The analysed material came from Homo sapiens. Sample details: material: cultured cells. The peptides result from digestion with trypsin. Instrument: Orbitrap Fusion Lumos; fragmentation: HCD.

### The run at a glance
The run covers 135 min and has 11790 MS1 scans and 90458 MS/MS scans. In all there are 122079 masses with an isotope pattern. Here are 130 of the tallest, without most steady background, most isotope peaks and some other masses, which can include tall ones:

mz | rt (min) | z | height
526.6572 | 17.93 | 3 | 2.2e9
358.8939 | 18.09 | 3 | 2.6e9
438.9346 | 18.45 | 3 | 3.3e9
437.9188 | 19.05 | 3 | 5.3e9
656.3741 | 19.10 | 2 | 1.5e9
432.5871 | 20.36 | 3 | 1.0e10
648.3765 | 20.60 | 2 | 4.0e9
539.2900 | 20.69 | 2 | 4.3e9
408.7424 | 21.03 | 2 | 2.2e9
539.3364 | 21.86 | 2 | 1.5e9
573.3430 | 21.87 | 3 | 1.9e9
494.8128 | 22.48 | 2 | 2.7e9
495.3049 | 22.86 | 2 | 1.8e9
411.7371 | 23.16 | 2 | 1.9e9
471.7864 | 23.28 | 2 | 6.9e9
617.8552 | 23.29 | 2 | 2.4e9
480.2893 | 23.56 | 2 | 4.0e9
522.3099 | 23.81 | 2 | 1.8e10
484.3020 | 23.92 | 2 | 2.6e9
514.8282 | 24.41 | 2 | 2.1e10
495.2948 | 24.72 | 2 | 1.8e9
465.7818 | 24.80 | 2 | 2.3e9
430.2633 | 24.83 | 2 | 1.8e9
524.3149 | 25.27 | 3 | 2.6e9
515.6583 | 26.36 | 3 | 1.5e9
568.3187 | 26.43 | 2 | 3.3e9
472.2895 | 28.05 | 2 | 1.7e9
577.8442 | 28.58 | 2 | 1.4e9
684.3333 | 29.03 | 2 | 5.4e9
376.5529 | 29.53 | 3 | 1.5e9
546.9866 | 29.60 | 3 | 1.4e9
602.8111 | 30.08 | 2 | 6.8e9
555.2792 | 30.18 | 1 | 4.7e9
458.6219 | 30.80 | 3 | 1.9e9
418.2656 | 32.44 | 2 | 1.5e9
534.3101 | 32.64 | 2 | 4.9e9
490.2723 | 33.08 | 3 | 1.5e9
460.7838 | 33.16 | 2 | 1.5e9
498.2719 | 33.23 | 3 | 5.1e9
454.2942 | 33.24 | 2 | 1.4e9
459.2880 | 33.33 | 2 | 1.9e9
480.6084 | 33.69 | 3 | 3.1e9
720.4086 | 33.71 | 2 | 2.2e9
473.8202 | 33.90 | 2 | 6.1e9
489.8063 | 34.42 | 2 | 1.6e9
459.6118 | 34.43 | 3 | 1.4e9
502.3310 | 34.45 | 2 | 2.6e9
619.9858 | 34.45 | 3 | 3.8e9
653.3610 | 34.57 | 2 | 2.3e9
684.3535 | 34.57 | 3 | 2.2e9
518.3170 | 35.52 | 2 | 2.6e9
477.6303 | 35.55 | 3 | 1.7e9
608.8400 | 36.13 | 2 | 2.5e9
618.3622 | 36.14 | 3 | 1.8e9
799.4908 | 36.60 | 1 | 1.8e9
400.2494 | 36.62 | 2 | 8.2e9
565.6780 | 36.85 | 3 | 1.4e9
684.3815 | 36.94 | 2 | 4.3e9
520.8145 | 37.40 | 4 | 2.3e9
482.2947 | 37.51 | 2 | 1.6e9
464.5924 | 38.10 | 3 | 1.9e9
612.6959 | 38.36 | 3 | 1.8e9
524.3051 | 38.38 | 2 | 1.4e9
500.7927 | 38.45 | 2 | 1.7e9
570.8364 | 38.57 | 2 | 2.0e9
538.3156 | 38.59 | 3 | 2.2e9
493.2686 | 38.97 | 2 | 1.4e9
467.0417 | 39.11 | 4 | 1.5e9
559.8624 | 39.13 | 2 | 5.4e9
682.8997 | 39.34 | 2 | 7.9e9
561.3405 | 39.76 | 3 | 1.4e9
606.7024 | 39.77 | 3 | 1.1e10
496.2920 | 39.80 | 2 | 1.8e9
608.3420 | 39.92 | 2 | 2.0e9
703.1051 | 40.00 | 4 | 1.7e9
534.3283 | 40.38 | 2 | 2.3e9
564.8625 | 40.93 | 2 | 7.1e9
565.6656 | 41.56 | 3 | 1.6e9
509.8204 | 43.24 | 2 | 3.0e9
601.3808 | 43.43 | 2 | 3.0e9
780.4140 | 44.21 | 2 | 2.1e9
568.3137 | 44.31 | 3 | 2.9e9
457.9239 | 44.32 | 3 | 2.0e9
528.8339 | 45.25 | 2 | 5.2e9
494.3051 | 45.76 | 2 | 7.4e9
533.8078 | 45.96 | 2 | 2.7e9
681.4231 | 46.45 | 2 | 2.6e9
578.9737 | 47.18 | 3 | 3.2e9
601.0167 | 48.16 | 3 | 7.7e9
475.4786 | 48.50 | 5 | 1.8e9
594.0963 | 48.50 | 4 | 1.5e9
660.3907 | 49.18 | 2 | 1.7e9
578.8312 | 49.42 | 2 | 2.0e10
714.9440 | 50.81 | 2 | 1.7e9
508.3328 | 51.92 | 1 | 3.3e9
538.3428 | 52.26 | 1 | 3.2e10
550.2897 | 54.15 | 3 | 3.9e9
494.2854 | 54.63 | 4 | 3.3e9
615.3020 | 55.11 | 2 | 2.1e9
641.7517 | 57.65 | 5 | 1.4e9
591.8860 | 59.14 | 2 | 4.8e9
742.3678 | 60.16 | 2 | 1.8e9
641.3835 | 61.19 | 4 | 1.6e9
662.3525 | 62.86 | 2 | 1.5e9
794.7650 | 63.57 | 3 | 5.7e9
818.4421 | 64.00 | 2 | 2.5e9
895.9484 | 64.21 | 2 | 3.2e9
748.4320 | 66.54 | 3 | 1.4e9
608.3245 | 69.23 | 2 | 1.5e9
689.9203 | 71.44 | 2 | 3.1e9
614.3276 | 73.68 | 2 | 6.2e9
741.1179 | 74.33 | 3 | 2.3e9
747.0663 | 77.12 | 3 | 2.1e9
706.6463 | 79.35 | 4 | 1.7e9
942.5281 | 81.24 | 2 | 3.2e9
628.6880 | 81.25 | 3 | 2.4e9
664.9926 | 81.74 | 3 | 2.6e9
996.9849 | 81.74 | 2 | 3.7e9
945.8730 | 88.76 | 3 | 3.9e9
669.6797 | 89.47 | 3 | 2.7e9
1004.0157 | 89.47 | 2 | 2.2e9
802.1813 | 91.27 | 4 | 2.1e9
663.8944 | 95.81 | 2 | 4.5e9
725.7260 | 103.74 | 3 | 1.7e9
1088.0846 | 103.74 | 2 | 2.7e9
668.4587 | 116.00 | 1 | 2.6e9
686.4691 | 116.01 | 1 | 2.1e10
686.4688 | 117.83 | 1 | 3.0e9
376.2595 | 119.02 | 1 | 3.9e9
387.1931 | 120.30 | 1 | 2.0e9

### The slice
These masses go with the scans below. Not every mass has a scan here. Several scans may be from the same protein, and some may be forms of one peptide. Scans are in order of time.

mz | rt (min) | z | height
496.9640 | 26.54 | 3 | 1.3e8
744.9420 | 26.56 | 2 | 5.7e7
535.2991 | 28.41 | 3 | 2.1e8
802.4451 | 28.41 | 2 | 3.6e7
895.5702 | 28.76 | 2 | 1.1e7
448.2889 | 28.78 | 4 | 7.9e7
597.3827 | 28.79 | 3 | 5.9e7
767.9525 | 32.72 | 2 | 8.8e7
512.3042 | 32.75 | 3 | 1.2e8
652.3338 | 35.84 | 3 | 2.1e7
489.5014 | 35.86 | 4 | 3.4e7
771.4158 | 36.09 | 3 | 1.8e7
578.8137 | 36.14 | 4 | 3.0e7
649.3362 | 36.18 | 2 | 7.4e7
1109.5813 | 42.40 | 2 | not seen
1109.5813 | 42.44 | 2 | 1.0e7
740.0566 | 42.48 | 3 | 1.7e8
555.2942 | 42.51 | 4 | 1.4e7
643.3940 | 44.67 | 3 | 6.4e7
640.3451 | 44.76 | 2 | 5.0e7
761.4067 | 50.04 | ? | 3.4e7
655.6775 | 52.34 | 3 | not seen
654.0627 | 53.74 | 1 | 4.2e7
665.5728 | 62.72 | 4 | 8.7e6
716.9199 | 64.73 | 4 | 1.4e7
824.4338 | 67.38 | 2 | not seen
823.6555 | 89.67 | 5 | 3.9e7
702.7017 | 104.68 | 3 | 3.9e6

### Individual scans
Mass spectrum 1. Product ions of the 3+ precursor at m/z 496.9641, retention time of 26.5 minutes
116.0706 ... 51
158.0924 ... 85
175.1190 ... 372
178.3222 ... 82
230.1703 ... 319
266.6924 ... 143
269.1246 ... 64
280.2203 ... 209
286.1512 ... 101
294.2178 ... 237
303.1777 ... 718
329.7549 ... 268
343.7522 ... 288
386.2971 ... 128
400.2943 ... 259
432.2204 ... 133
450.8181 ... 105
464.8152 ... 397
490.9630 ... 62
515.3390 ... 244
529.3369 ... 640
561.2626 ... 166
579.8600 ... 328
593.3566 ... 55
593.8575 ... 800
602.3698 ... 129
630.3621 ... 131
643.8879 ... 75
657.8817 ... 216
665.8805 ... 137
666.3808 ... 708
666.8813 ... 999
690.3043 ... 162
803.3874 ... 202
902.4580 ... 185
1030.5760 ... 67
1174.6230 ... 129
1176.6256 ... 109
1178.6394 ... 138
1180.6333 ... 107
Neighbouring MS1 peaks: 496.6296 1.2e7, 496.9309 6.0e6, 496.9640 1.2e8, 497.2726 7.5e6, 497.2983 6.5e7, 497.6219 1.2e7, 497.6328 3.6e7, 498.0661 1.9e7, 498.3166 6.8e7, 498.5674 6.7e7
Peak labels: y1+ +R 175.1190; y2+ +Q 303.1777; y3+ +E 432.2204; y4+ +E 561.2626; y5+ +E 690.3043; y6+ +I 803.3874; y7+ +V 902.4580; b1++ +[TMT6plex]-K[TMT6plex] 294.2178; b2++ +V 343.7522; b3++ +I 400.2943; b4++ +E 464.8152; b5++ +E 529.3369; b6++ +E 593.8575; b7++ +Q 657.8817; y1-NH3+ 158.0924; y2-NH3+ 286.1512; precursor-H2O+++ 490.9630; intact tag 230.1703
Interpretation: [TMT6plex]-K[TMT6plex]VIEEEQR - 0.99
Protein: cGMP-inhibited 3',5'-cyclic phosphodiesterase 3A (PDE3A, Q14432)

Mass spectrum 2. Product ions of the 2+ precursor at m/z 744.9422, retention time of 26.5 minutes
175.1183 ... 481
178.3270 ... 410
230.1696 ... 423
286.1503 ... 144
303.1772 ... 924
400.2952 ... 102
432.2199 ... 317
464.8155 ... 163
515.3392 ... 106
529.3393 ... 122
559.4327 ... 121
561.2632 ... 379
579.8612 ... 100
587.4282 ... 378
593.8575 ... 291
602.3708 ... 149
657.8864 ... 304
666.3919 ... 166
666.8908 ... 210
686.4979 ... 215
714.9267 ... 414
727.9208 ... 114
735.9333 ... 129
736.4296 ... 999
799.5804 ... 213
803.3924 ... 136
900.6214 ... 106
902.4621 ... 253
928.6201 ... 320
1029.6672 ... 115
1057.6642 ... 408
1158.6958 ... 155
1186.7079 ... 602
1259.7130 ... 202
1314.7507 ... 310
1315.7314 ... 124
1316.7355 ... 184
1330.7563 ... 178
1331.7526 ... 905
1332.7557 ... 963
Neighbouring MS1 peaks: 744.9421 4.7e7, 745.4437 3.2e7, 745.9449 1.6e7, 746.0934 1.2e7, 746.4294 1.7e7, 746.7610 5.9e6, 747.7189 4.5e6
Same neutral mass as scan 1, at another charge and at about the same time. Recurring here: scan 1's b6++, b7++, y1+, y2+, y3+, y4+, y6+ and y7+.
Peak labels: y1+ +R 175.1183; y2+ +Q 303.1772; y3+ +E 432.2199; y4+ +E 561.2632; y6+ +IE 803.3924; y7+ +V 902.4621; b1+ +[TMT6plex]-K[TMT6plex] 587.4282; b2+ +V 686.4979; b3+ +I 799.5804; b4+ +E 928.6201; b4++ 464.8155; b5+ +E 1057.6642; b5++ 529.3393; b6+ +E 1186.7079; b6++ 593.8575; b7++ +Q 657.8864; y2-NH3+ 286.1503; a1+ 559.4327; a5+ 1029.6672; precursor-H2O++ 735.9333; precursor-NH3++ 736.4296; intact tag 230.1696
Interpretation: [TMT6plex]-K[TMT6plex]VIEEEQR - 0.99
Protein: cGMP-inhibited 3',5'-cyclic phosphodiesterase 3A (PDE3A, Q14432)

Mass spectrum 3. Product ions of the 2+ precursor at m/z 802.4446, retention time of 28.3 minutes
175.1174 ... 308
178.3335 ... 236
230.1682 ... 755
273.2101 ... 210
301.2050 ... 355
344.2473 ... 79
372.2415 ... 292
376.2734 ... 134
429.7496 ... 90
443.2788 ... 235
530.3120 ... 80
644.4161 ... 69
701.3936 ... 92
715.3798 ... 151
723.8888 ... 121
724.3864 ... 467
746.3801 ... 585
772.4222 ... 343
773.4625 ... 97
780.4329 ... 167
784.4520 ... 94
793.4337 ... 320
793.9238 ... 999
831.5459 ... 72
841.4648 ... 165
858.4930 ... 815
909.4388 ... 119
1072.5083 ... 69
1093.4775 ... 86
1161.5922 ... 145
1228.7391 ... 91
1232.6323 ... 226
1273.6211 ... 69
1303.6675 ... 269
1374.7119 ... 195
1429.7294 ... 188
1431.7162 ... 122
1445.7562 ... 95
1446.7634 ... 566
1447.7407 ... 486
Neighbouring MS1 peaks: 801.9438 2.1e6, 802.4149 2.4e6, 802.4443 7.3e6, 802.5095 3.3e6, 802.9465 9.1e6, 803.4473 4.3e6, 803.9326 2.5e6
Peak labels: y1+ +R 175.1174; y4+ +YYK[TMT6plex] 858.4930; y7+ +STD 1161.5922; y8+ +A 1232.6323; y9+ +A 1303.6675; b1+ +[TMT6plex]-A 301.2050; b2+ +A 372.2415; b3+ +A 443.2788; b4+ +S 530.3120; b6+ +TD 746.3801; b7+ +Y 909.4388; b8+ +Y 1072.5083; b9++ +K[TMT6plex] 715.3798; y4-NH3+ 841.4648; a1+ 273.2101; a2+ 344.2473; precursor-H2O++ 793.4337; precursor-NH3++ 793.9238; intact tag 230.1682
Interpretation: [TMT6plex]-AAASTDYYK[TMT6plex]R - 0.99
Protein: Pyruvate dehydrogenase E1 component subunit alpha, somatic form, mitochondrial (PDHA1, P08559)

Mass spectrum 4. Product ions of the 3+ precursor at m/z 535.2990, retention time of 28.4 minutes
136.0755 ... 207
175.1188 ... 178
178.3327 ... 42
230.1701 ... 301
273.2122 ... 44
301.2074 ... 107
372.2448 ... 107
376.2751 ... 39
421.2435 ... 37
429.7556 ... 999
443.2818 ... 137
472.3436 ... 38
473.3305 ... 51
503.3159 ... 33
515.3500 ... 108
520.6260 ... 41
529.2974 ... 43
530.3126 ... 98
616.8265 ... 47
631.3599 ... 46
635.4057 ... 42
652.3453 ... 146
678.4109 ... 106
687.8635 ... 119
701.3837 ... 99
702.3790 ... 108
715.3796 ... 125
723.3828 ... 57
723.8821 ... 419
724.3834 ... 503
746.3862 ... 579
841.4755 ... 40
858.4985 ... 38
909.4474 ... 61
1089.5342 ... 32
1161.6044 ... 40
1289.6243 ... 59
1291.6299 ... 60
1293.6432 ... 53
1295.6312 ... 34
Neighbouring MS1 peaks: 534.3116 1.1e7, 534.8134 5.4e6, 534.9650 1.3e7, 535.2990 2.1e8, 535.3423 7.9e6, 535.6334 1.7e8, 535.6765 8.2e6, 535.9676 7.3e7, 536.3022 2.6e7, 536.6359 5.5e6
The same neutral mass as scan 3, in a different charge state and at about the same time. Shared peaks include that scan's b3+, b4+, b6+, b7+, b9++, y1+, y4+ and y7+.
Peak labels: y1+ +R 175.1188; y4+ +YYK[TMT6plex] 858.4985; y4++ 429.7556; y7+ +STD 1161.6044; y8++ +A 616.8265; y9++ +A 652.3453; b1+ +[TMT6plex]-A 301.2074; b2+ +A 372.2448; b3+ +A 443.2818; b4+ +S 530.3126; b5+ +T 631.3599; b6+ +D 746.3862; b7+ +Y 909.4474; b9++ +YK[TMT6plex] 715.3796; y2-NH3+ 515.3500; y3-NH3+ 678.4109; y4-NH3+ 841.4755; y4-NH3++ 421.2435; a1+ 273.2122; precursor-H2O+++ 529.2974; Imm-Y 136.0755; intact tag 230.1701
Interpretation: [TMT6plex]-AAASTDYYK[TMT6plex]R - 0.99
Protein: Pyruvate dehydrogenase E1 component subunit alpha, somatic form, mitochondrial (PDHA1, P08559)

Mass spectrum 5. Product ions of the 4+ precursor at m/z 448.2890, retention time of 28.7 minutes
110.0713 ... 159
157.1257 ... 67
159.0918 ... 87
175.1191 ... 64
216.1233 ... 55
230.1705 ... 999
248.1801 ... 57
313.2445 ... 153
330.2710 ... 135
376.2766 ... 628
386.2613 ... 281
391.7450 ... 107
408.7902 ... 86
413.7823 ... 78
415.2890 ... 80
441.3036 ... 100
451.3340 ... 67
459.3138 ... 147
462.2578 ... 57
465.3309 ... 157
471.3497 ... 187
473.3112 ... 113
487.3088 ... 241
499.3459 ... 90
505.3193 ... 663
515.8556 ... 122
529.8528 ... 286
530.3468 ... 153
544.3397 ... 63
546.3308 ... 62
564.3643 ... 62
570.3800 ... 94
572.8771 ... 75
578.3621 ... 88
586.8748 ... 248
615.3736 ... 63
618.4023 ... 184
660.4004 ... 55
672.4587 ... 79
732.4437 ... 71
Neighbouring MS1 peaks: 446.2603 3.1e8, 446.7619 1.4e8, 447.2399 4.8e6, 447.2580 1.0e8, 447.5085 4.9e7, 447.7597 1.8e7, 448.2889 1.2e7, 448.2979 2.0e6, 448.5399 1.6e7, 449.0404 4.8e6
Peak labels: y1+ +K[TMT6plex] 376.2766; y2+ +E 505.3193; y3+ +L 618.4023; y4+ +N 732.4437; y7++ +TK[TMT6plex]E 660.4004; b2+ +LK[TMT6plex] 471.3497; b4++ +TK[TMT6plex] 465.3309; b5++ +E 529.8528; b6++ +N 586.8748; y2-H2O+ 487.3088; b6-NH3++ 578.3621; internal-K[TMT6plex]T-H2O 441.3036; internal-K[TMT6plex]T 459.3138; intact tag 230.1705
Interpretation: LK[TMT6plex]TK[TMT6plex]ENLEK[TMT6plex] - 0.99
Protein: Caveolae-associated protein 1 (CAVIN1, Q6NZI2)

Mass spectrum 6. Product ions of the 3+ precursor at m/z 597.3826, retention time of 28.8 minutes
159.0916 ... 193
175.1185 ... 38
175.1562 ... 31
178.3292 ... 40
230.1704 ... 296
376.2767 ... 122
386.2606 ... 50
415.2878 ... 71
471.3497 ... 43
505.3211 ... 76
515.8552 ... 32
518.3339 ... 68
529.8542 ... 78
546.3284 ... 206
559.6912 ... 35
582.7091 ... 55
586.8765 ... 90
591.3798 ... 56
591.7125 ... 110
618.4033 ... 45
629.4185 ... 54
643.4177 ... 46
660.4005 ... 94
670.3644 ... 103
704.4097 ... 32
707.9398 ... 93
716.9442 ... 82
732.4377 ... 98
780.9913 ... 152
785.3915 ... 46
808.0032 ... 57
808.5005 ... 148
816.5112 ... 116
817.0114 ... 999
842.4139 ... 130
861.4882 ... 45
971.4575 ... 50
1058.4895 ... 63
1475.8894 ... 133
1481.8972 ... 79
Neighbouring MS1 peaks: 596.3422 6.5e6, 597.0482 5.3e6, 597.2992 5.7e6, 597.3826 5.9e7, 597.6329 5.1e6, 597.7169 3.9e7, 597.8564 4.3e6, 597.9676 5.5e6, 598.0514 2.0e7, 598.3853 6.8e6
The same neutral mass as scan 5, in a different charge state and at about the same time. The peaks in common include that scan's b2+, b5++, b6++, y1+, y2+, y3+ and y7++.
Peak labels: y1+ +K[TMT6plex] 376.2767; y2+ +E 505.3211; y3+ +L 618.4033; y5+ +EN 861.4882; y7++ +TK[TMT6plex] 660.4005; y8+++ +K[TMT6plex] 559.6912; b2+ +LK[TMT6plex] 471.3497; b5++ +TK[TMT6plex]E 529.8542; b6++ +N 586.8765; b7++ +L 643.4177; b8++ +E 707.9398; precursor-H2O+++ 591.3798; precursor-NH3+++ 591.7125; intact tag 230.1704
Interpretation: LK[TMT6plex]TK[TMT6plex]ENLEK[TMT6plex] - 0.99
Protein: Caveolae-associated protein 1 (CAVIN1, Q6NZI2)

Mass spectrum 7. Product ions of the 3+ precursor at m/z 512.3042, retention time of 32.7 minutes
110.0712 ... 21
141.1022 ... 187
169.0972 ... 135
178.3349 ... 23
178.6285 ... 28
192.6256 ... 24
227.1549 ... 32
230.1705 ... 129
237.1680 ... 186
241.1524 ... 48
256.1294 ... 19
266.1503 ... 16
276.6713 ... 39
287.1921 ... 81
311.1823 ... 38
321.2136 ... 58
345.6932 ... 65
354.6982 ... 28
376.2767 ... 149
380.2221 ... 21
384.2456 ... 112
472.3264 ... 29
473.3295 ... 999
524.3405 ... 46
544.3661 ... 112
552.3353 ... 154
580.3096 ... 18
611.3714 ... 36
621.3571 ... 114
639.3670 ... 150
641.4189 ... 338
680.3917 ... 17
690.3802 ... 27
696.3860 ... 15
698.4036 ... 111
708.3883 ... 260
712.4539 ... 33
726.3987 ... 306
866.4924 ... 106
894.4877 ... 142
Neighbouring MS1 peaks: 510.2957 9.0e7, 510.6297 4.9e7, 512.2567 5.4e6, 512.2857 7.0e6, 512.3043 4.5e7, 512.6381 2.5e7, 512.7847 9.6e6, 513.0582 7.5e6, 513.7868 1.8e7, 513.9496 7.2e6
Peak labels: y1+ +K[TMT6plex] 376.2767; y2+ +P 473.3295; y2++ 237.1680; y3+ +A 544.3661; y4+ +P 641.4189; y4++ 321.2136; y5+ +A 712.4539; b1+ +[TMT6plex]-G 287.1921; b2+ +P 384.2456; b4+ +PA 552.3353; b5+ +S 639.3670; b6+ +S 726.3987; b8+ +PA 894.4877; b5-H2O+ 621.3571; b6-H2O+ 708.3883; a4+ 524.3405; a5+ 611.3714; a6+ 698.4036; a8+ 866.4924; internal-PA-CO 141.1022; internal-PA 169.0972; internal-PAS 256.1294; internal-PPA 266.1503; intact tag 230.1705
Interpretation: [TMT6plex]-GPPASSPAPAPK[TMT6plex] - 0.99
Protein: Zyxin (ZYX, Q15942)

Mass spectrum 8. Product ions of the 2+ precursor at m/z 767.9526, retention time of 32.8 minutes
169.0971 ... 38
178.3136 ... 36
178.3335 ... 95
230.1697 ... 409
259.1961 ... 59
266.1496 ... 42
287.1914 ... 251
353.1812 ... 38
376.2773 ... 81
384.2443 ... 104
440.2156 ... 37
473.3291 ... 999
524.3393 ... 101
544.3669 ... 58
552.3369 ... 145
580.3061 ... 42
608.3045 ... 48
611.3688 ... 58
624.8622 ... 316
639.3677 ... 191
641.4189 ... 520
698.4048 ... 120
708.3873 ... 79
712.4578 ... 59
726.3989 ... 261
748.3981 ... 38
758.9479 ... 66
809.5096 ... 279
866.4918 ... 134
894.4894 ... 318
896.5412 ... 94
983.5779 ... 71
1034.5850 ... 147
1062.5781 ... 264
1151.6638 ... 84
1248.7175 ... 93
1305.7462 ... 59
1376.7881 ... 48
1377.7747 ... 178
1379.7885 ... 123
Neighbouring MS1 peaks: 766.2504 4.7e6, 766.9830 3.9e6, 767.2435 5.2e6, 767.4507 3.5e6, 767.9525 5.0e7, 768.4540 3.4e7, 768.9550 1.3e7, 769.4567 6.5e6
The same neutral mass as scan 7, in a different charge state and at about the same time. Shared peaks include scan 7's b5+, b6+, b8+, y1+, y2+, y3+, y4+ and y5+.
Peak labels: y1+ +K[TMT6plex] 376.2773; y2+ +P 473.3291; y3+ +A 544.3669; y4+ +P 641.4189; y5+ +A 712.4578; y6+ +P 809.5096; y7+ +S 896.5412; y8+ +S 983.5779; y10+ +PA 1151.6638; y11+ +P 1248.7175; y11++ 624.8622; b1+ +[TMT6plex]-G 287.1914; b2+ +P 384.2443; b4+ +PA 552.3369; b5+ +S 639.3677; b6+ +S 726.3989; b8+ +PA 894.4894; b10+ +PA 1062.5781; b6-H2O+ 708.3873; a1+ 259.1961; a4+ 524.3393; a5+ 611.3688; a6+ 698.4048; a8+ 866.4918; a10+ 1034.5850; precursor-H2O++ 758.9479; internal-PA 169.0971; internal-PPA 266.1496; internal-PPAS 353.1812; internal-PPASS 440.2156; intact tag 230.1697
Interpretation: [TMT6plex]-GPPASSPAPAPK[TMT6plex] - 0.99
Protein: Zyxin (ZYX, Q15942)

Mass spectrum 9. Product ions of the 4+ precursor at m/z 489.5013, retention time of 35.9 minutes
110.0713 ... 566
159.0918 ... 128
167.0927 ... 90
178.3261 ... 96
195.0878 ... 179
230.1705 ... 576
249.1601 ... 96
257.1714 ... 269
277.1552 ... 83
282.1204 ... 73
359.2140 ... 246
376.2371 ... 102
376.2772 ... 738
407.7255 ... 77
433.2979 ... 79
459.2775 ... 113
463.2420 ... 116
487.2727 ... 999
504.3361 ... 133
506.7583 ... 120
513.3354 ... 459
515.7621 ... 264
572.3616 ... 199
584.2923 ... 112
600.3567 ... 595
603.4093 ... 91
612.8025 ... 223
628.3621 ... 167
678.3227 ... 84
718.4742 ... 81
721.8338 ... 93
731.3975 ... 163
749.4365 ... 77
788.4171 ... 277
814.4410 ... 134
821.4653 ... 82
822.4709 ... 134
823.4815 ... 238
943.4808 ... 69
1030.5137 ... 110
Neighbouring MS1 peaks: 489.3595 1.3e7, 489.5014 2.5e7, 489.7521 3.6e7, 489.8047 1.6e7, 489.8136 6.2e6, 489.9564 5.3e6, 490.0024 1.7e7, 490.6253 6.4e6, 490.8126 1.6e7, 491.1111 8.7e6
Peak labels: y1+ +K[TMT6plex] 376.2772; y2+ +H 513.3354; y2++ 257.1714; y3+ +D 628.3621; y4+ +W 814.4410; y4++ 407.7255; y5+ +E 943.4808; y6+ +S 1030.5137; y6++ 515.7621; y7++ +H 584.2923; y8++ +G 612.8025; y9++ +M 678.3227; b1+ +[TMT6plex]-E 359.2140; b2+ +Q 487.2727; b3+ +L 600.3567; b4+ +M 731.3975; b5+ +G 788.4171; b6++ +H 463.2420; b7++ +S 506.7583; b10++ +EWD 721.8338; a2+ 459.2775; a3+ 572.3616; internal-GH-CO 167.0927; internal-GH 195.0878; internal-GHS 282.1204; Imm-H 110.0713; Imm-W 159.0918; intact tag 230.1705
Interpretation: [TMT6plex]-EQLMGHSEWDHK[TMT6plex] - 0.99
Protein: cGMP-inhibited 3',5'-cyclic phosphodiesterase 3A (PDE3A, Q14432)

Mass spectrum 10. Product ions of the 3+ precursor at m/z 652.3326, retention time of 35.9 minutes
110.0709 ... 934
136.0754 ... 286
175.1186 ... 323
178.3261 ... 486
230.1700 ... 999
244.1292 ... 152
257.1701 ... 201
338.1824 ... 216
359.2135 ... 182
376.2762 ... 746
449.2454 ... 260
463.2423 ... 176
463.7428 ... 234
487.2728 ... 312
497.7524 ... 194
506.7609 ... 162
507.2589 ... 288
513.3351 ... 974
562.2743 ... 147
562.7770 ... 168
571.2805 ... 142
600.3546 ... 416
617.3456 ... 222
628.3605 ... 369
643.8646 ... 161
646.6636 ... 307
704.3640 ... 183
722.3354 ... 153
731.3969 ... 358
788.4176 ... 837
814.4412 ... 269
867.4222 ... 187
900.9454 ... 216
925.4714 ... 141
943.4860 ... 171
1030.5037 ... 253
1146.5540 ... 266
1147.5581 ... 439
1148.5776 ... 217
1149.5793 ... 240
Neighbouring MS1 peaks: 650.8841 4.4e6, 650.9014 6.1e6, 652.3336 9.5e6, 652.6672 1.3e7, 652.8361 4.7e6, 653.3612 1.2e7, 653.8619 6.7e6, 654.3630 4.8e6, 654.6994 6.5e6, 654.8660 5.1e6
The same neutral mass as scan 9, in a different charge state and at about the same time. The peaks in common include scan 9's b6++, b7++, y1+, y2+, y2++, y3+, y4+ and y5+.
Peak labels: y1+ +K[TMT6plex] 376.2762; y2+ +H 513.3351; y2++ 257.1701; y3+ +D 628.3605; y4+ +W 814.4412; y5+ +E 943.4860; b1+ +[TMT6plex]-E 359.2135; b2+ +Q 487.2728; b3+ +L 600.3546; b4+ +M 731.3969; b5+ +G 788.4176; b6+ +H 925.4714; b6++ 463.2423; b7++ +S 506.7609; b8++ +E 571.2805; b7-H2O++ 497.7524; b8-H2O++ 562.2743; precursor-NH3+++ 646.6636; Imm-H 110.0709; intact tag 230.1700; b8-H2O++ iso1 562.7770
Interpretation: [TMT6plex]-EQLMGHSEWDHK[TMT6plex] - 0.99
Protein: cGMP-inhibited 3',5'-cyclic phosphodiesterase 3A (PDE3A, Q14432)

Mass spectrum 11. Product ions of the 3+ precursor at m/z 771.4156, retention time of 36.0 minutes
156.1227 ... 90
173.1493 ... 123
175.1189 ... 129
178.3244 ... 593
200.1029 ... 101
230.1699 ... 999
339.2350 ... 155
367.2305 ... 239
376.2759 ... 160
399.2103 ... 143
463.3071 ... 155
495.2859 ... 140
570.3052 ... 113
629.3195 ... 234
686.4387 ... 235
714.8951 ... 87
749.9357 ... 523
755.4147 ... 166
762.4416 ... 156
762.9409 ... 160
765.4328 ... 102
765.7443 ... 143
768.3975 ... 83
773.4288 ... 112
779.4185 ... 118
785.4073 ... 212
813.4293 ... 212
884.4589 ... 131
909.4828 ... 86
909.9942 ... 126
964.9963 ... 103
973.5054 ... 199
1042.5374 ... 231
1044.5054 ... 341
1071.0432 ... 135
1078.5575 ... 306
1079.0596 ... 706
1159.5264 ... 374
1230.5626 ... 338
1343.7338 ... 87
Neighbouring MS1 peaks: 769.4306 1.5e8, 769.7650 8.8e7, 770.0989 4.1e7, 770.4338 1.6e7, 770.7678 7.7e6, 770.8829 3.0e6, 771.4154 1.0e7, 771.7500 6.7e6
Peak labels: y1+ +K[TMT6plex] 376.2759; y2+ +S 463.3071; y4+ +YE 755.4147; y5+ +E 884.4589; y11++ 909.4828; y12++ +Q 973.5054; b1+ +[TMT6plex]-H 367.2305; b2+ +Q 495.2859; b4+ +C[Carbamidomethyl]I 768.3975; b8++ 714.8951; b9++ +E 779.4185; y12-NH3++ 964.9963; a1+ 339.2350; precursor-NH3+++ 765.7443; intact tag 230.1699
Interpretation: [TMT6plex]-HQC[Carbamidomethyl]ITAMK[TMT6plex]EYESK[TMT6plex] - 0.99
Protein: Nuclear pore complex protein Nup98-Nup96 (NUP98, P52948)

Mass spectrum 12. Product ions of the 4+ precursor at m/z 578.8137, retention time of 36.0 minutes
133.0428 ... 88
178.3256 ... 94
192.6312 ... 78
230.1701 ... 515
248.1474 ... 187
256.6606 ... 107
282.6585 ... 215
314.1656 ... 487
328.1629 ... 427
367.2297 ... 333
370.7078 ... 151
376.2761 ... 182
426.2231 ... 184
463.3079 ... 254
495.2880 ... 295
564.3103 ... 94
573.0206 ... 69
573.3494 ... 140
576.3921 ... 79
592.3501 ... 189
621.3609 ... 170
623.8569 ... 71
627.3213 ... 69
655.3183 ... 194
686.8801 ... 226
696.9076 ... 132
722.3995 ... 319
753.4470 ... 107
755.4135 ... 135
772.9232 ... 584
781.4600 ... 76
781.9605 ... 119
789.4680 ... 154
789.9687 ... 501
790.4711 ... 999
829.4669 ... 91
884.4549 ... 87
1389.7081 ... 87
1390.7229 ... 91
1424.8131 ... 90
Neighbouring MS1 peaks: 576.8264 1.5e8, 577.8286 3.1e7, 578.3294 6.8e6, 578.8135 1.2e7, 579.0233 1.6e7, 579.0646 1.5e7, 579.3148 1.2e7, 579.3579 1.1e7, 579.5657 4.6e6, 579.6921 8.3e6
The same neutral mass as scan 11, at another charge and at about the same time. Shared peaks include that scan's b1+, b2+, y1+, y2+, y4+ and y5+.
Peak labels: y1+ +K[TMT6plex] 376.2761; y2+ +S 463.3079; y3+ +E 592.3501; y4+ +Y 755.4135; y5+ +E 884.4549; y6++ +K[TMT6plex] 621.3609; y7++ +M 686.8801; y8++ +A 722.3995; y9++ +T 772.9232; y10++ +I 829.4669; b1+ +[TMT6plex]-H 367.2297; b2+ +Q 495.2880; b2++ 248.1474; b3+ +C[Carbamidomethyl] 655.3183; b3++ 328.1629; b5-H2O++ 426.2231; a3+ 627.3213; Imm-C(cam) 133.0428; intact tag 230.1701
Interpretation: [TMT6plex]-HQC[Carbamidomethyl]ITAMK[TMT6plex]EYESK[TMT6plex] - 0.99
Protein: Nuclear pore complex protein Nup98-Nup96 (NUP98, P52948)

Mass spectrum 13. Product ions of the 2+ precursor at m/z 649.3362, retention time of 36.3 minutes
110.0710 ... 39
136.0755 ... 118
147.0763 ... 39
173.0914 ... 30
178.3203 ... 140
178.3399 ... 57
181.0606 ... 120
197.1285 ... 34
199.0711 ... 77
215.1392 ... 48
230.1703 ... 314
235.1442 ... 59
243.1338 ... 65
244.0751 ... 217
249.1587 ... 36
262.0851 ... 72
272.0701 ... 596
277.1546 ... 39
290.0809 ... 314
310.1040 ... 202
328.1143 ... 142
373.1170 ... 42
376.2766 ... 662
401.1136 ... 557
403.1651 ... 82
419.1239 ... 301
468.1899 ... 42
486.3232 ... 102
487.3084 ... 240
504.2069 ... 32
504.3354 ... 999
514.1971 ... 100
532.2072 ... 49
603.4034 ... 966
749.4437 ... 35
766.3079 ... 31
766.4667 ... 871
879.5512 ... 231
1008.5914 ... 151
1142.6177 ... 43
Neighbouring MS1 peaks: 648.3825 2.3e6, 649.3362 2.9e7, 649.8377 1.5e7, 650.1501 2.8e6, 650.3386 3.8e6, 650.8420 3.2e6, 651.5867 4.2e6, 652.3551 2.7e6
Peak labels: y1+ +K[TMT6plex] 376.2766; y2+ +Q 504.3354; y3+ +V 603.4034; y4+ +Y 766.4667; y5+ +L 879.5512; y6+ +E 1008.5914; b2+ +EC[Carbamidomethyl] 290.0809; b3+ +E 419.1239; b4+ +L 532.2072; y2-H2O+ 486.3232; y2-NH3+ 487.3084; y4-NH3+ 749.4437; b2-H2O+ 272.0701; b3-H2O+ 401.1136; b4-H2O+ 514.1971; a2+ 262.0851; internal-EL-CO 215.1392; internal-EL 243.1338; internal-LY-CO 249.1587; internal-LY 277.1546; internal-C[Carbamidomethyl]EL 403.1651; Imm-Y 136.0755; intact tag 230.1703
Interpretation: EC[Carbamidomethyl]ELYVQK[TMT6plex] - 0.99
Protein: cAMP-dependent protein kinase type I-alpha regulatory subunit (PRKAR1A, P10644)

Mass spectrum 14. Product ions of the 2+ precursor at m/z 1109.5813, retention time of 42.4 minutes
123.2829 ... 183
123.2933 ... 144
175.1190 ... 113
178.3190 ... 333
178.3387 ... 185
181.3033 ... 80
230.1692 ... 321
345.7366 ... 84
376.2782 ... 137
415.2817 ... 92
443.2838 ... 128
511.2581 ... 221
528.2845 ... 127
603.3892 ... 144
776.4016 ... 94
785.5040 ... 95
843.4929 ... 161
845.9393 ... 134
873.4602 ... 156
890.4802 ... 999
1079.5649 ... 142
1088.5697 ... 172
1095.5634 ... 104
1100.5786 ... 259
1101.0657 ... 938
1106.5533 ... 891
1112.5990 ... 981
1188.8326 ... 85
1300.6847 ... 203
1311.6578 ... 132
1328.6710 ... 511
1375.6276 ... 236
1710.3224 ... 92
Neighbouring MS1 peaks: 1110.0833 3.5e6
Peak labels: y1+ +R 175.1190; y5+ 528.2845; y9+ 890.4802; y11+ +SE 1106.5533; b2+ +[TMT6plex]-VN 443.2838; b5+ +PFR 843.4929; b8+ +PGD 1112.5990; b10+ +SE 1328.6710; b14++ 845.9393; y5-NH3+ 511.2581; y8-NH3+ 776.4016; y9-NH3+ 873.4602; b8-NH3+ 1095.5634; b10-NH3+ 1311.6578; a2+ 415.2817; a10+ 1300.6847; precursor-H2O++ 1100.5786; precursor-NH3++ 1101.0657; intact tag 230.1692
Interpretation: [TMT6plex]-VNPFRPGDSEPPPAPGAQR - 0.90
Protein: Zyxin (ZYX, Q15942)

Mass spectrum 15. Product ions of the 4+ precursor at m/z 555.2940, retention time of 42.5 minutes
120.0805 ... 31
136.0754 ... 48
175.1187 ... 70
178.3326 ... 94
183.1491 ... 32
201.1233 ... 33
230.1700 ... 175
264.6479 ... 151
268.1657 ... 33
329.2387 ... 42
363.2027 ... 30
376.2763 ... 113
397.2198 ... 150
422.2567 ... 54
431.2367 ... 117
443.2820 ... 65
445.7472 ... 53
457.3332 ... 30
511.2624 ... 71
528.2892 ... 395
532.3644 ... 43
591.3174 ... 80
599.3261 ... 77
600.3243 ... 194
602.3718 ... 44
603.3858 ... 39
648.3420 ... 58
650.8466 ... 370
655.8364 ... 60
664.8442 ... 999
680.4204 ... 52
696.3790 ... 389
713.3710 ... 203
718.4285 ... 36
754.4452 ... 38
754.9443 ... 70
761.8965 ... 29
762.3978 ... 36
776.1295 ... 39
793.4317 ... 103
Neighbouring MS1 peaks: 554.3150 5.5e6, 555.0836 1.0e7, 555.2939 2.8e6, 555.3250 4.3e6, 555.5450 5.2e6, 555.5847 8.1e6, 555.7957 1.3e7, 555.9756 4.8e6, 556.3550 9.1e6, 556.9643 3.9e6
The same neutral mass as scan 14, at another charge and at about the same time. The peaks in common include that scan's b2+, y1+ and y5+.
Peak labels: y1+ +R 175.1187; y4+ +GAQ 431.2367; y5+ +P 528.2892; y5++ 264.6479; y6+ +A 599.3261; y7+ +P 696.3790; y8+ +P 793.4317; y8++ 397.2198; y9++ +P 445.7472; y15+++ 511.2624; b1+ +[TMT6plex]-V 329.2387; b2+ +N 443.2820; b5++ +PFR 422.2567; b9++ 600.3243; b10++ +E 664.8442; b11++ +P 713.3710; b12++ +P 761.8965; b9-H2O++ 591.3174; b10-H2O++ 655.8364; internal-PPPA 363.2027; Imm-F 120.0805; intact tag 230.1700; b12++ iso1 762.3978
Interpretation: [TMT6plex]-VNPFRPGDSEPPPAPGAQR - 0.99
Protein: Zyxin (ZYX, Q15942)

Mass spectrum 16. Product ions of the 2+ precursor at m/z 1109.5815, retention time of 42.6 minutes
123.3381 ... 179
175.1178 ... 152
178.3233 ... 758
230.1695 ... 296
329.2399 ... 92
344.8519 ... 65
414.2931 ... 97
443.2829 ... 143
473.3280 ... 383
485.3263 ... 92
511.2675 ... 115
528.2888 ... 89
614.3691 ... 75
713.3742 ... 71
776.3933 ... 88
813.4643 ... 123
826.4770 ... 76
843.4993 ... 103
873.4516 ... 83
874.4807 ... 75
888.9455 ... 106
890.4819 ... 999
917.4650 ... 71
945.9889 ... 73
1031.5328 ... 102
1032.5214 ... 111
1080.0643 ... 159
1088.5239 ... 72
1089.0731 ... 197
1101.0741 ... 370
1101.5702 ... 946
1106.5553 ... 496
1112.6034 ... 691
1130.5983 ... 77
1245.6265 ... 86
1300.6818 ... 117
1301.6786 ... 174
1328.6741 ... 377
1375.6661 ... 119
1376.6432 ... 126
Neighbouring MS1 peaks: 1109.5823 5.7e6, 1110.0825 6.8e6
The same precursor as scan 14 and at about the same time. The peaks in common include scan 14's b2+, b5+, b8+, b10+, y1+, y5+, y9+ and y11+.
Peak labels: y1+ +R 175.1178; y5+ 528.2888; y9+ 890.4819; y11+ +SE 1106.5553; y14+ +PGD 1375.6661; b1+ +[TMT6plex]-V 329.2399; b2+ +N 443.2829; b5+ +PFR 843.4993; b8+ +PGD 1112.6034; b10+ +SE 1328.6741; b11++ +P 713.3742; y5-NH3+ 511.2675; y8-NH3+ 776.3933; y9-NH3+ 873.4516; b5-NH3+ 826.4770; a10+ 1300.6818; precursor-NH3++ 1101.0741; intact tag 230.1695; precursor-NH3++ iso1 1101.5702; a10+ iso1 1301.6786
Interpretation: [TMT6plex]-VNPFRPGDSEPPPAPGAQR - 0.90
Protein: Zyxin (ZYX, Q15942)

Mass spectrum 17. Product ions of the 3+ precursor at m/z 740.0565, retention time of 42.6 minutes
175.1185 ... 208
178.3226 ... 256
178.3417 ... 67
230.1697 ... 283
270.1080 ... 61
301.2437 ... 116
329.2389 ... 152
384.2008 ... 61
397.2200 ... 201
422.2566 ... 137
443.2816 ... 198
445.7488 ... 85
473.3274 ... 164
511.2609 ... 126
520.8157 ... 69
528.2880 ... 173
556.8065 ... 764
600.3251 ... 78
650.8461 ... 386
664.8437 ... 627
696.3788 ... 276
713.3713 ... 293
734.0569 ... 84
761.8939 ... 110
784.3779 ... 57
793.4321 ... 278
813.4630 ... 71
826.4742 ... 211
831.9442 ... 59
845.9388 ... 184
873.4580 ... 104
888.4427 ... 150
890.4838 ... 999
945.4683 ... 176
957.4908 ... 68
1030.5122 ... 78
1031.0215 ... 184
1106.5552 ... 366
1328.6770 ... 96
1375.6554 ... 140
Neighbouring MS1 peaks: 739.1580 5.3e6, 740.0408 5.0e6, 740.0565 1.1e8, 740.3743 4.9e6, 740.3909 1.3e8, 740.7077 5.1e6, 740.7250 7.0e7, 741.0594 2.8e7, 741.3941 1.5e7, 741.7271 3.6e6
Same neutral mass as scan 14, in a different charge state and at about the same time. The peaks in common include that scan's b2+, b10+, b14++, y1+, y5+, y9+ and y11+.
Peak labels: y1+ +R 175.1185; y5+ 528.2880; y7+ +PA 696.3788; y8+ +P 793.4321; y8++ 397.2200; y9+ +P 890.4838; y9++ 445.7488; y11+ +SE 1106.5552; y14+ +PGD 1375.6554; y17++ +PFR 888.4427; y18++ +N 945.4683; b1+ +[TMT6plex]-V 329.2389; b2+ +N 443.2816; b5++ +PFR 422.2566; b8++ +PGD 556.8065; b9++ +S 600.3251; b10+ +E 1328.6770; b10++ 664.8437; b11++ +P 713.3713; b12++ +P 761.8939; b14++ +PA 845.9388; y5-NH3+ 511.2609; y9-NH3+ 873.4580; b5-NH3+ 826.4742; a1+ 301.2437; precursor-H2O+++ 734.0569; internal-PGD 270.1080; intact tag 230.1697
Interpretation: [TMT6plex]-VNPFRPGDSEPPPAPGAQR - 0.99
Protein: Zyxin (ZYX, Q15942)

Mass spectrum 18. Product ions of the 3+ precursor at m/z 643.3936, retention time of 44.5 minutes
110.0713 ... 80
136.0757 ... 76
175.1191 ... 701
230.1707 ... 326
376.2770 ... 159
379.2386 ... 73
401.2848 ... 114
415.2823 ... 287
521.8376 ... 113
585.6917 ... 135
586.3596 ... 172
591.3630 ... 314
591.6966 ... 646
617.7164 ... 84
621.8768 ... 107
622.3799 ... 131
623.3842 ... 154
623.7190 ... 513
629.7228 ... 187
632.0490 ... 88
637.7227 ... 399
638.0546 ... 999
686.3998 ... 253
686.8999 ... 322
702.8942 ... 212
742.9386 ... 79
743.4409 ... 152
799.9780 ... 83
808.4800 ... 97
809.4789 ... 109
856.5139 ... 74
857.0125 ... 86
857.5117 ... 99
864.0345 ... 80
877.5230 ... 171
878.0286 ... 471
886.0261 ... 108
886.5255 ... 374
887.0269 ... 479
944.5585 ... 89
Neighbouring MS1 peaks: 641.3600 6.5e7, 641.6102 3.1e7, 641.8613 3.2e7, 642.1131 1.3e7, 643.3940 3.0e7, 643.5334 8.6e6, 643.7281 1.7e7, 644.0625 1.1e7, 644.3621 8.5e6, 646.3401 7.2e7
Peak labels: y1+ +R 175.1191; y6++ 379.2386; b3++ +[TMT6plex]-K[TMT6plex]LE 415.2823; b5++ +VN 521.8376; b6++ +E 586.3596; b7++ +A 621.8768; b8++ +E 686.3998; b9++ +L 742.9386; precursor-NH3+++ 637.7227; intact tag 230.1707; b7++ iso1 622.3799; b8++ iso1 686.8999
Interpretation: [TMT6plex]-K[TMT6plex]LEVNEAELLRR - 0.99
Protein: Caveolae-associated protein 1 (CAVIN1, Q6NZI2)

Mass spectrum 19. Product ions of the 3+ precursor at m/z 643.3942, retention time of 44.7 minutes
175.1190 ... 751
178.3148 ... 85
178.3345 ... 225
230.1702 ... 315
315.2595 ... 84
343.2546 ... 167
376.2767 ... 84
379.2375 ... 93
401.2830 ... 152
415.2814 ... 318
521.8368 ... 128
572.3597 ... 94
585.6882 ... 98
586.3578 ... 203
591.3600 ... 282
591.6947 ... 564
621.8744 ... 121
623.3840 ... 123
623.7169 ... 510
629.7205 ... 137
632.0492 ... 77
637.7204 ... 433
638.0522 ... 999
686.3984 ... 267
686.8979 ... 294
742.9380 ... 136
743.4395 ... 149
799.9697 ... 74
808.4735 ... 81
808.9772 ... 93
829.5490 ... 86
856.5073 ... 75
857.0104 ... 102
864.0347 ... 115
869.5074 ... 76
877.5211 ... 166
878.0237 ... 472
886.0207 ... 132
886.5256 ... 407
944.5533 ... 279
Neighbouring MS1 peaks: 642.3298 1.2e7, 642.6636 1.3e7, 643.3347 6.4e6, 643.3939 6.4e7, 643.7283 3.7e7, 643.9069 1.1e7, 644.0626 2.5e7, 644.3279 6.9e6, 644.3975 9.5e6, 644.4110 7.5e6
Same precursor as scan 18 and at about the same time. Recurring here: that scan's b3++, b5++, b6++, b7++, b8++, b9++, y1+ and y6++.
Peak labels: y1+ +R 175.1190; y6++ 379.2375; b3+ +[TMT6plex]-K[TMT6plex]LE 829.5490; b3++ 415.2814; b5++ +VN 521.8368; b6++ +E 586.3578; b7++ +A 621.8744; b8++ +E 686.3984; b9++ +L 742.9380; precursor-NH3+++ 637.7204; intact tag 230.1702; b8++ iso1 686.8979; b9++ iso1 743.4395
Interpretation: [TMT6plex]-K[TMT6plex]LEVNEAELLRR - 0.99
Protein: Caveolae-associated protein 1 (CAVIN1, Q6NZI2)

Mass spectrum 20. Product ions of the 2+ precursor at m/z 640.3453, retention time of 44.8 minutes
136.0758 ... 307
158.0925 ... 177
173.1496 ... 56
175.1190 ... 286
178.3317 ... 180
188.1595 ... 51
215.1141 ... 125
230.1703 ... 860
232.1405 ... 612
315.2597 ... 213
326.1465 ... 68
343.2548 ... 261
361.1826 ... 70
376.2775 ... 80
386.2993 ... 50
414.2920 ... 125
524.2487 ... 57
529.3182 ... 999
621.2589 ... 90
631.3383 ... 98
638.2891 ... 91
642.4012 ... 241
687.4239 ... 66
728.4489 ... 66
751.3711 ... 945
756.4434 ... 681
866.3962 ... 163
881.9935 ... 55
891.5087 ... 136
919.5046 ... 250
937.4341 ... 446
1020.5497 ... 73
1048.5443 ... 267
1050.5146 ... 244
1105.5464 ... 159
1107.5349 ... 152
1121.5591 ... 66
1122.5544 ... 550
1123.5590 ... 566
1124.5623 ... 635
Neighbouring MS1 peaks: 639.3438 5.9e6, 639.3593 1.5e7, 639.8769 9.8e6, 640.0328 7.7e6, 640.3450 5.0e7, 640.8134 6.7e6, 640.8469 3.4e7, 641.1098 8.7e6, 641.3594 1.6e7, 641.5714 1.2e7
Peak labels: y1+ +R 175.1190; y2+ +G 232.1405; y3+ +E 361.1826; y4+ +Y 524.2487; y5+ +N 638.2891; y6+ +I 751.3711; y7+ +D 866.3962; y8+ +A 937.4341; b1+ +[TMT6plex]-L 343.2548; b2+ +A 414.2920; b3+ +D 529.3182; b4+ +I 642.4012; b5+ +N 756.4434; b6+ +Y 919.5046; b7+ +E 1048.5443; y1-NH3+ 158.0925; y2-NH3+ 215.1141; y5-NH3+ 621.2589; a1+ 315.2597; a2+ 386.2993; a5+ 728.4489; a6+ 891.5087; a7+ 1020.5497; precursor-H2O++ 631.3383; Imm-Y 136.0758; intact tag 230.1703
Interpretation: [TMT6plex]-LADINYEGR - 0.99
Protein: Nuclear pore complex protein Nup98-Nup96 (NUP98, P52948)

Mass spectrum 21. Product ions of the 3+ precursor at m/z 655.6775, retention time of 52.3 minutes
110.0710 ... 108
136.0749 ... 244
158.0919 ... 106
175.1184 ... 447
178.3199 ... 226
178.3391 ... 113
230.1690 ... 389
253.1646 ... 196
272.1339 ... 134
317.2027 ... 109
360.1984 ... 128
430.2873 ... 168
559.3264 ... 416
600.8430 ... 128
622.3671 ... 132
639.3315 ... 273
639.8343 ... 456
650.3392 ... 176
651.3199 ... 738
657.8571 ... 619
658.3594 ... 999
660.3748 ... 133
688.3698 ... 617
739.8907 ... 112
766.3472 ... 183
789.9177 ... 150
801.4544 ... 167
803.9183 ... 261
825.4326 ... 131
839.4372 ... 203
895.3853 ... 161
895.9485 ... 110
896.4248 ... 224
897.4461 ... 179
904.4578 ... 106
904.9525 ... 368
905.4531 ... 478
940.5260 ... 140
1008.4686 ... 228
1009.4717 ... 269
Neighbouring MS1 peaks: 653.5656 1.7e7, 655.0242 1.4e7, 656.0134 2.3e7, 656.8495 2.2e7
Peak labels: y1+ +R 175.1184; y3+ +AN 360.1984; y5+ +YQ 651.3199; y6+ +D 766.3472; y7+ +E 895.3853; y8+ +L 1008.4686; y10++ +LR 639.3315; b1+ +[TMT6plex]-S 317.2027; b2+ +L 430.2873; b3+ +E 559.3264; b4+ +E 688.3698; b5+ +L 801.4544; b9++ 657.8571; y1-NH3+ 158.0919; y2-NH3+ 272.1339; b6-NH3+ 940.5260; a4+ 660.3748; Imm-Y 136.0749; intact tag 230.1690; y8+ iso1 1009.4717
Interpretation: [TMT6plex]-SLEELRLEDYQANR - 0.99
Protein: Nuclear pore complex protein Nup98-Nup96 (NUP98, P52948)

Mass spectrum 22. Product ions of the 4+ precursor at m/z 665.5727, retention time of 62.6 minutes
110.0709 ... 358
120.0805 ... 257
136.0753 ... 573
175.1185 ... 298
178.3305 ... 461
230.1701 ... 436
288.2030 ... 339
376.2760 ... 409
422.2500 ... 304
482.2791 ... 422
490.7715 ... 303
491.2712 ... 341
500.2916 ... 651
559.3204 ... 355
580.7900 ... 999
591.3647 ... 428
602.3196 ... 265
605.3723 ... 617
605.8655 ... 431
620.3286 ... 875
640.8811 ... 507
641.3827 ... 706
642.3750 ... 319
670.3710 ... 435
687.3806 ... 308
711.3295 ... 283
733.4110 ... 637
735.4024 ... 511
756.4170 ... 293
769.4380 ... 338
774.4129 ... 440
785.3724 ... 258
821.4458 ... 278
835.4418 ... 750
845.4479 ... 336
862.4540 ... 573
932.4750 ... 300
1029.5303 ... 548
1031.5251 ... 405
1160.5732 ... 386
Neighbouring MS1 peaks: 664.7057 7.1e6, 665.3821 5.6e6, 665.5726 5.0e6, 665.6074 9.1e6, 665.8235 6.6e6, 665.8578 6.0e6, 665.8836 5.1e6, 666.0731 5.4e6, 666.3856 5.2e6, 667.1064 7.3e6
Peak labels: y1+ +K[TMT6plex] 376.2760; y3+ +HE 642.3750; y4+ +N 756.4170; y7+ +PFC[Carbamidomethyl] 1160.5732; y7++ 580.7900; y9++ +TC[Carbamidomethyl] 711.3295; b4+ 620.3286; b5+ +L 733.4110; b6+ +E 862.4540; b4-H2O+ 602.3196; Imm-H 110.0709; Imm-F 120.0805; intact tag 230.1701
Interpretation: [TMT6plex]-MTGTLETQFTC[Carbamidomethyl]PFC[Carbamidomethyl]NHEK[TMT6plex] - 0.90
Protein: Transcription elongation factor 1 homolog (ELOF1, P60002)
Probable second peptide in the scan: [TMT6plex]-YVIHTVGPIAYGEPSASQAAELR, 4+, precursor 665.36. Ions: y1+ 175.1185; y2+ 288.2030; y5+ 559.3204; y6+ 687.3806; y7+ 774.4129; y8+ 845.4479; y9+ 932.4750; y10+ 1029.5303

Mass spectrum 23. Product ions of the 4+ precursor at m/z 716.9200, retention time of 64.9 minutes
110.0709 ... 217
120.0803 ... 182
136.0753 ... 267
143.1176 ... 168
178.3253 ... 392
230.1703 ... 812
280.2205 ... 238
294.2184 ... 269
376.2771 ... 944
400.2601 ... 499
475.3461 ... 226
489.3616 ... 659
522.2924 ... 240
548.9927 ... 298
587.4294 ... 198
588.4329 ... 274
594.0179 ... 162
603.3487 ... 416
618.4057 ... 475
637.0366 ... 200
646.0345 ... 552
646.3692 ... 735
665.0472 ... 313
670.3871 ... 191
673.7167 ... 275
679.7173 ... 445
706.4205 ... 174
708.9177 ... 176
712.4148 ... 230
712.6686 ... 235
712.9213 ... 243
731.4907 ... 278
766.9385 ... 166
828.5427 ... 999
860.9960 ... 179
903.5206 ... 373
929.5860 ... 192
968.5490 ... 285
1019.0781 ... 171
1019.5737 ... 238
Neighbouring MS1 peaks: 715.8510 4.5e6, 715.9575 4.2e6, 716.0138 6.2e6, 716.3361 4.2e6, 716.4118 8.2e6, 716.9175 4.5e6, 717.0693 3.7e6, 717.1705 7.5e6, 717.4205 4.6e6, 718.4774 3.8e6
Peak labels: y1+ +K[TMT6plex] 376.2771; y2+ +L 489.3616; y3+ +E 618.4057; y4+ +L 731.4907; y5+ +P 828.5427; y6+ +T 929.5860; b1+ +[TMT6plex]-K[TMT6plex] 587.4294; b1++ 294.2184; b3++ +PD 400.2601; b5++ +ED 522.2924; b8+++ +MK[TMT6plex]L 548.9927; b9+++ +Y 603.3487; b10++ +Q 968.5490; b10+++ 646.0345; b11++ +T 1019.0781; b11+++ 679.7173; precursor-H2O++++ 712.4148; precursor-NH3++++ 712.6686; Imm-Y 136.0753; intact tag 230.1703; b10+++ iso1 646.3692; precursor-NH3++++ iso1 712.9213; b11++ iso1 1019.5737
Interpretation: [TMT6plex]-K[TMT6plex]PDEDMK[TMT6plex]LYQTPLELK[TMT6plex] - 0.99
Protein: Nuclear pore complex protein Nup98-Nup96 (NUP98, P52948)

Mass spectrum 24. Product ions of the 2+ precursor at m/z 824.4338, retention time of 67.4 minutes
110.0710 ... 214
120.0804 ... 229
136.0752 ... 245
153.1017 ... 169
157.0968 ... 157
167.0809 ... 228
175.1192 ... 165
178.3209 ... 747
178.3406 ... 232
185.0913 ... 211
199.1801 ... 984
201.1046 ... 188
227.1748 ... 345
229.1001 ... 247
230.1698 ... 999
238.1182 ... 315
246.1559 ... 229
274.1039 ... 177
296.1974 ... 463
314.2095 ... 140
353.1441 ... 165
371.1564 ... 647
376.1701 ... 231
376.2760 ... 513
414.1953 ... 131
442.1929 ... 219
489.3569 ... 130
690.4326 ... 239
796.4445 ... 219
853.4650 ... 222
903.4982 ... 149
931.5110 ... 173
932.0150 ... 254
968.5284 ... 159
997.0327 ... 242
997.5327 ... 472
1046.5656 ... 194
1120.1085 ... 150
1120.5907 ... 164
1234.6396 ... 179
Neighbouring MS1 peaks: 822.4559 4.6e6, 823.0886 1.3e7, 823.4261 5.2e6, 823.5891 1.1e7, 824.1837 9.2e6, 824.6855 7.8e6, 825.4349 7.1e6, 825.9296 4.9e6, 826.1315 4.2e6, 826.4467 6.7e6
Peak labels: nothing assigned
Interpretation: unassigned

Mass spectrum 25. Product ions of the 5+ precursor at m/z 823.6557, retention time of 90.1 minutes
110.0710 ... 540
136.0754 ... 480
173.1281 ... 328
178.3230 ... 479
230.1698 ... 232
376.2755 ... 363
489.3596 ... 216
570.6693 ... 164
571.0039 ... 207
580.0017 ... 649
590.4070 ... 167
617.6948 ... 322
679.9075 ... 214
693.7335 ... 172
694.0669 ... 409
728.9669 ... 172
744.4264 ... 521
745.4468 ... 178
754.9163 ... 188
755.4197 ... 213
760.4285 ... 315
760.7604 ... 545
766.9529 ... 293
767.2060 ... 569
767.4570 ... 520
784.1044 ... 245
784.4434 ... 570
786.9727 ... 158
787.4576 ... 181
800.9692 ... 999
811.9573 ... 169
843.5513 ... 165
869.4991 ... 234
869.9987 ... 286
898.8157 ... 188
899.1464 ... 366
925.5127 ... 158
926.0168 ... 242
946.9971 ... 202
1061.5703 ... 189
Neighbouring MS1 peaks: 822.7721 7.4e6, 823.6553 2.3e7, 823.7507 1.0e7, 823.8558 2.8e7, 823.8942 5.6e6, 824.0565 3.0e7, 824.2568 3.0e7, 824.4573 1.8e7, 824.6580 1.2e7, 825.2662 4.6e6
Peak labels: nothing assigned
Interpretation: unknown

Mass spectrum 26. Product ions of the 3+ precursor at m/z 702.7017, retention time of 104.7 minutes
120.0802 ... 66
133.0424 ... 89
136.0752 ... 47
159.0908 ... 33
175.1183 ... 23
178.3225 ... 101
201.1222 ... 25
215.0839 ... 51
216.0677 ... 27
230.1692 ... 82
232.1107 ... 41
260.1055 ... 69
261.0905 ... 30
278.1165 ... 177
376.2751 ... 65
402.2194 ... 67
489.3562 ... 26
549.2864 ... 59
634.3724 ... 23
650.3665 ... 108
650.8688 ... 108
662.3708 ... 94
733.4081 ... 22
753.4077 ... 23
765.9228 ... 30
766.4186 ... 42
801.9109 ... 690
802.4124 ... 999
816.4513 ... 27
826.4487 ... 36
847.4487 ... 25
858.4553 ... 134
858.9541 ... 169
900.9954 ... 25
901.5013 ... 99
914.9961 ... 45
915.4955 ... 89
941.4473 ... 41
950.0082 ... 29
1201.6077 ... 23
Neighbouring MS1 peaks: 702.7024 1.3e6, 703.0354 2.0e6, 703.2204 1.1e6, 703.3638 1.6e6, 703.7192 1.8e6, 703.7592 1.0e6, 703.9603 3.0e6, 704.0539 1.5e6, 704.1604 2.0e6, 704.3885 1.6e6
Peak labels: y2+ +C[Carbamidomethyl]V 278.1165; b2+ +[TMT6plex]-GD 402.2194; b3+ +F 549.2864; b4+ +I 662.3708; b6+ +PG 816.4513; b10++ 650.3665; b13++ +GMD 801.9109; b14++ +I 858.4553; b15++ +L 914.9961; y2-H2O+ 260.1055; a4+ 634.3724; Imm-F 120.0802; Imm-C(cam) 133.0424; intact tag 230.1692; b10++ iso1 650.8688; b13++ iso1 802.4124; b14++ iso1 858.9541; b15++ iso1 915.4955
Interpretation: [TMT6plex]-GDFIPGLRVDGMDILC[Carbamidomethyl]V - 0.99
Protein: Pyruvate dehydrogenase E1 component subunit alpha, somatic form, mitochondrial (PDHA1, P08559)

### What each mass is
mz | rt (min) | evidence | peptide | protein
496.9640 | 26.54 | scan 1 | [TMT6plex]-K[TMT6plex]VIEEEQR | PDE3A
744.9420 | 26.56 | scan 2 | [TMT6plex]-K[TMT6plex]VIEEEQR | PDE3A
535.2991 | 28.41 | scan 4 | [TMT6plex]-AAASTDYYK[TMT6plex]R | PDHA1
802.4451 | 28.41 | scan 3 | [TMT6plex]-AAASTDYYK[TMT6plex]R | PDHA1
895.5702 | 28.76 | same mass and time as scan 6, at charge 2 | LK[TMT6plex]TK[TMT6plex]ENLEK[TMT6plex] | CAVIN1
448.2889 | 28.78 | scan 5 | LK[TMT6plex]TK[TMT6plex]ENLEK[TMT6plex] | CAVIN1
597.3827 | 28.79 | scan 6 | LK[TMT6plex]TK[TMT6plex]ENLEK[TMT6plex] | CAVIN1
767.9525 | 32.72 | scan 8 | [TMT6plex]-GPPASSPAPAPK[TMT6plex] | ZYX
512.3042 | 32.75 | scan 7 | [TMT6plex]-GPPASSPAPAPK[TMT6plex] | ZYX
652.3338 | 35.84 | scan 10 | [TMT6plex]-EQLMGHSEWDHK[TMT6plex] | PDE3A
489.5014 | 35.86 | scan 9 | [TMT6plex]-EQLMGHSEWDHK[TMT6plex] | PDE3A
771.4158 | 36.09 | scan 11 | [TMT6plex]-HQC[Carbamidomethyl]ITAMK[TMT6plex]EYESK[TMT6plex] | NUP98
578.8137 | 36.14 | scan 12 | [TMT6plex]-HQC[Carbamidomethyl]ITAMK[TMT6plex]EYESK[TMT6plex] | NUP98
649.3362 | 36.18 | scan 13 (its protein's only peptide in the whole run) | EC[Carbamidomethyl]ELYVQK[TMT6plex] | PRKAR1A (rests on one peptide)
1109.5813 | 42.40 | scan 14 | [TMT6plex]-VNPFRPGDSEPPPAPGAQR | ZYX
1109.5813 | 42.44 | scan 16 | [TMT6plex]-VNPFRPGDSEPPPAPGAQR | ZYX
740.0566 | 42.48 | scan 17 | [TMT6plex]-VNPFRPGDSEPPPAPGAQR | ZYX
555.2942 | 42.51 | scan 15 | [TMT6plex]-VNPFRPGDSEPPPAPGAQR | ZYX
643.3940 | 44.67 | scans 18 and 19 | [TMT6plex]-K[TMT6plex]LEVNEAELLRR | CAVIN1
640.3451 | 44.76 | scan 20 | [TMT6plex]-LADINYEGR | NUP98
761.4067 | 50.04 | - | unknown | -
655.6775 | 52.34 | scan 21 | [TMT6plex]-SLEELRLEDYQANR | NUP98
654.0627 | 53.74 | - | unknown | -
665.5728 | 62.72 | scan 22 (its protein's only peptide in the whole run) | [TMT6plex]-MTGTLETQFTC[Carbamidomethyl]PFC[Carbamidomethyl]NHEK[TMT6plex] | ELOF1 (rests on one peptide)
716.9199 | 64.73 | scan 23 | [TMT6plex]-K[TMT6plex]PDEDMK[TMT6plex]LYQTPLELK[TMT6plex] | NUP98
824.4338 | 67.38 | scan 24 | unknown | -
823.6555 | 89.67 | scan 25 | unknown | -
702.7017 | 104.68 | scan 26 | [TMT6plex]-GDFIPGLRVDGMDILC[Carbamidomethyl]V | PDHA1

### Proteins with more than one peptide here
- Scans 1, 2, 9 and 10: 2 peptides of cGMP-inhibited 3',5'-cyclic phosphodiesterase 3A (PDE3A, Q14432). These scans cover residues 319-330 and 1088-1095 of its 1141 residues.
- Scans 3, 4 and 26: 2 peptides of Pyruvate dehydrogenase E1 component subunit alpha, somatic form, mitochondrial (PDHA1, P08559). These scans cover residues 236-262 of its 390 residues.
- Scans 5, 6, 18 and 19: 2 peptides of Caveolae-associated protein 1 (CAVIN1, Q6NZI2). These scans cover residues 137-148 and 257-265 of its 390 residues.
- Scans 7, 8, 14, 15, 16 and 17: 2 peptides of Zyxin (ZYX, Q15942). These scans cover residues 36-54 and 254-265 of its 572 residues.
- Scans 11, 12, 20, 21 and 23: 4 peptides of Nuclear pore complex protein Nup98-Nup96 (NUP98, P52948). These scans cover residues 186-212, 843-851 and 1207-1222 of its 1817 residues.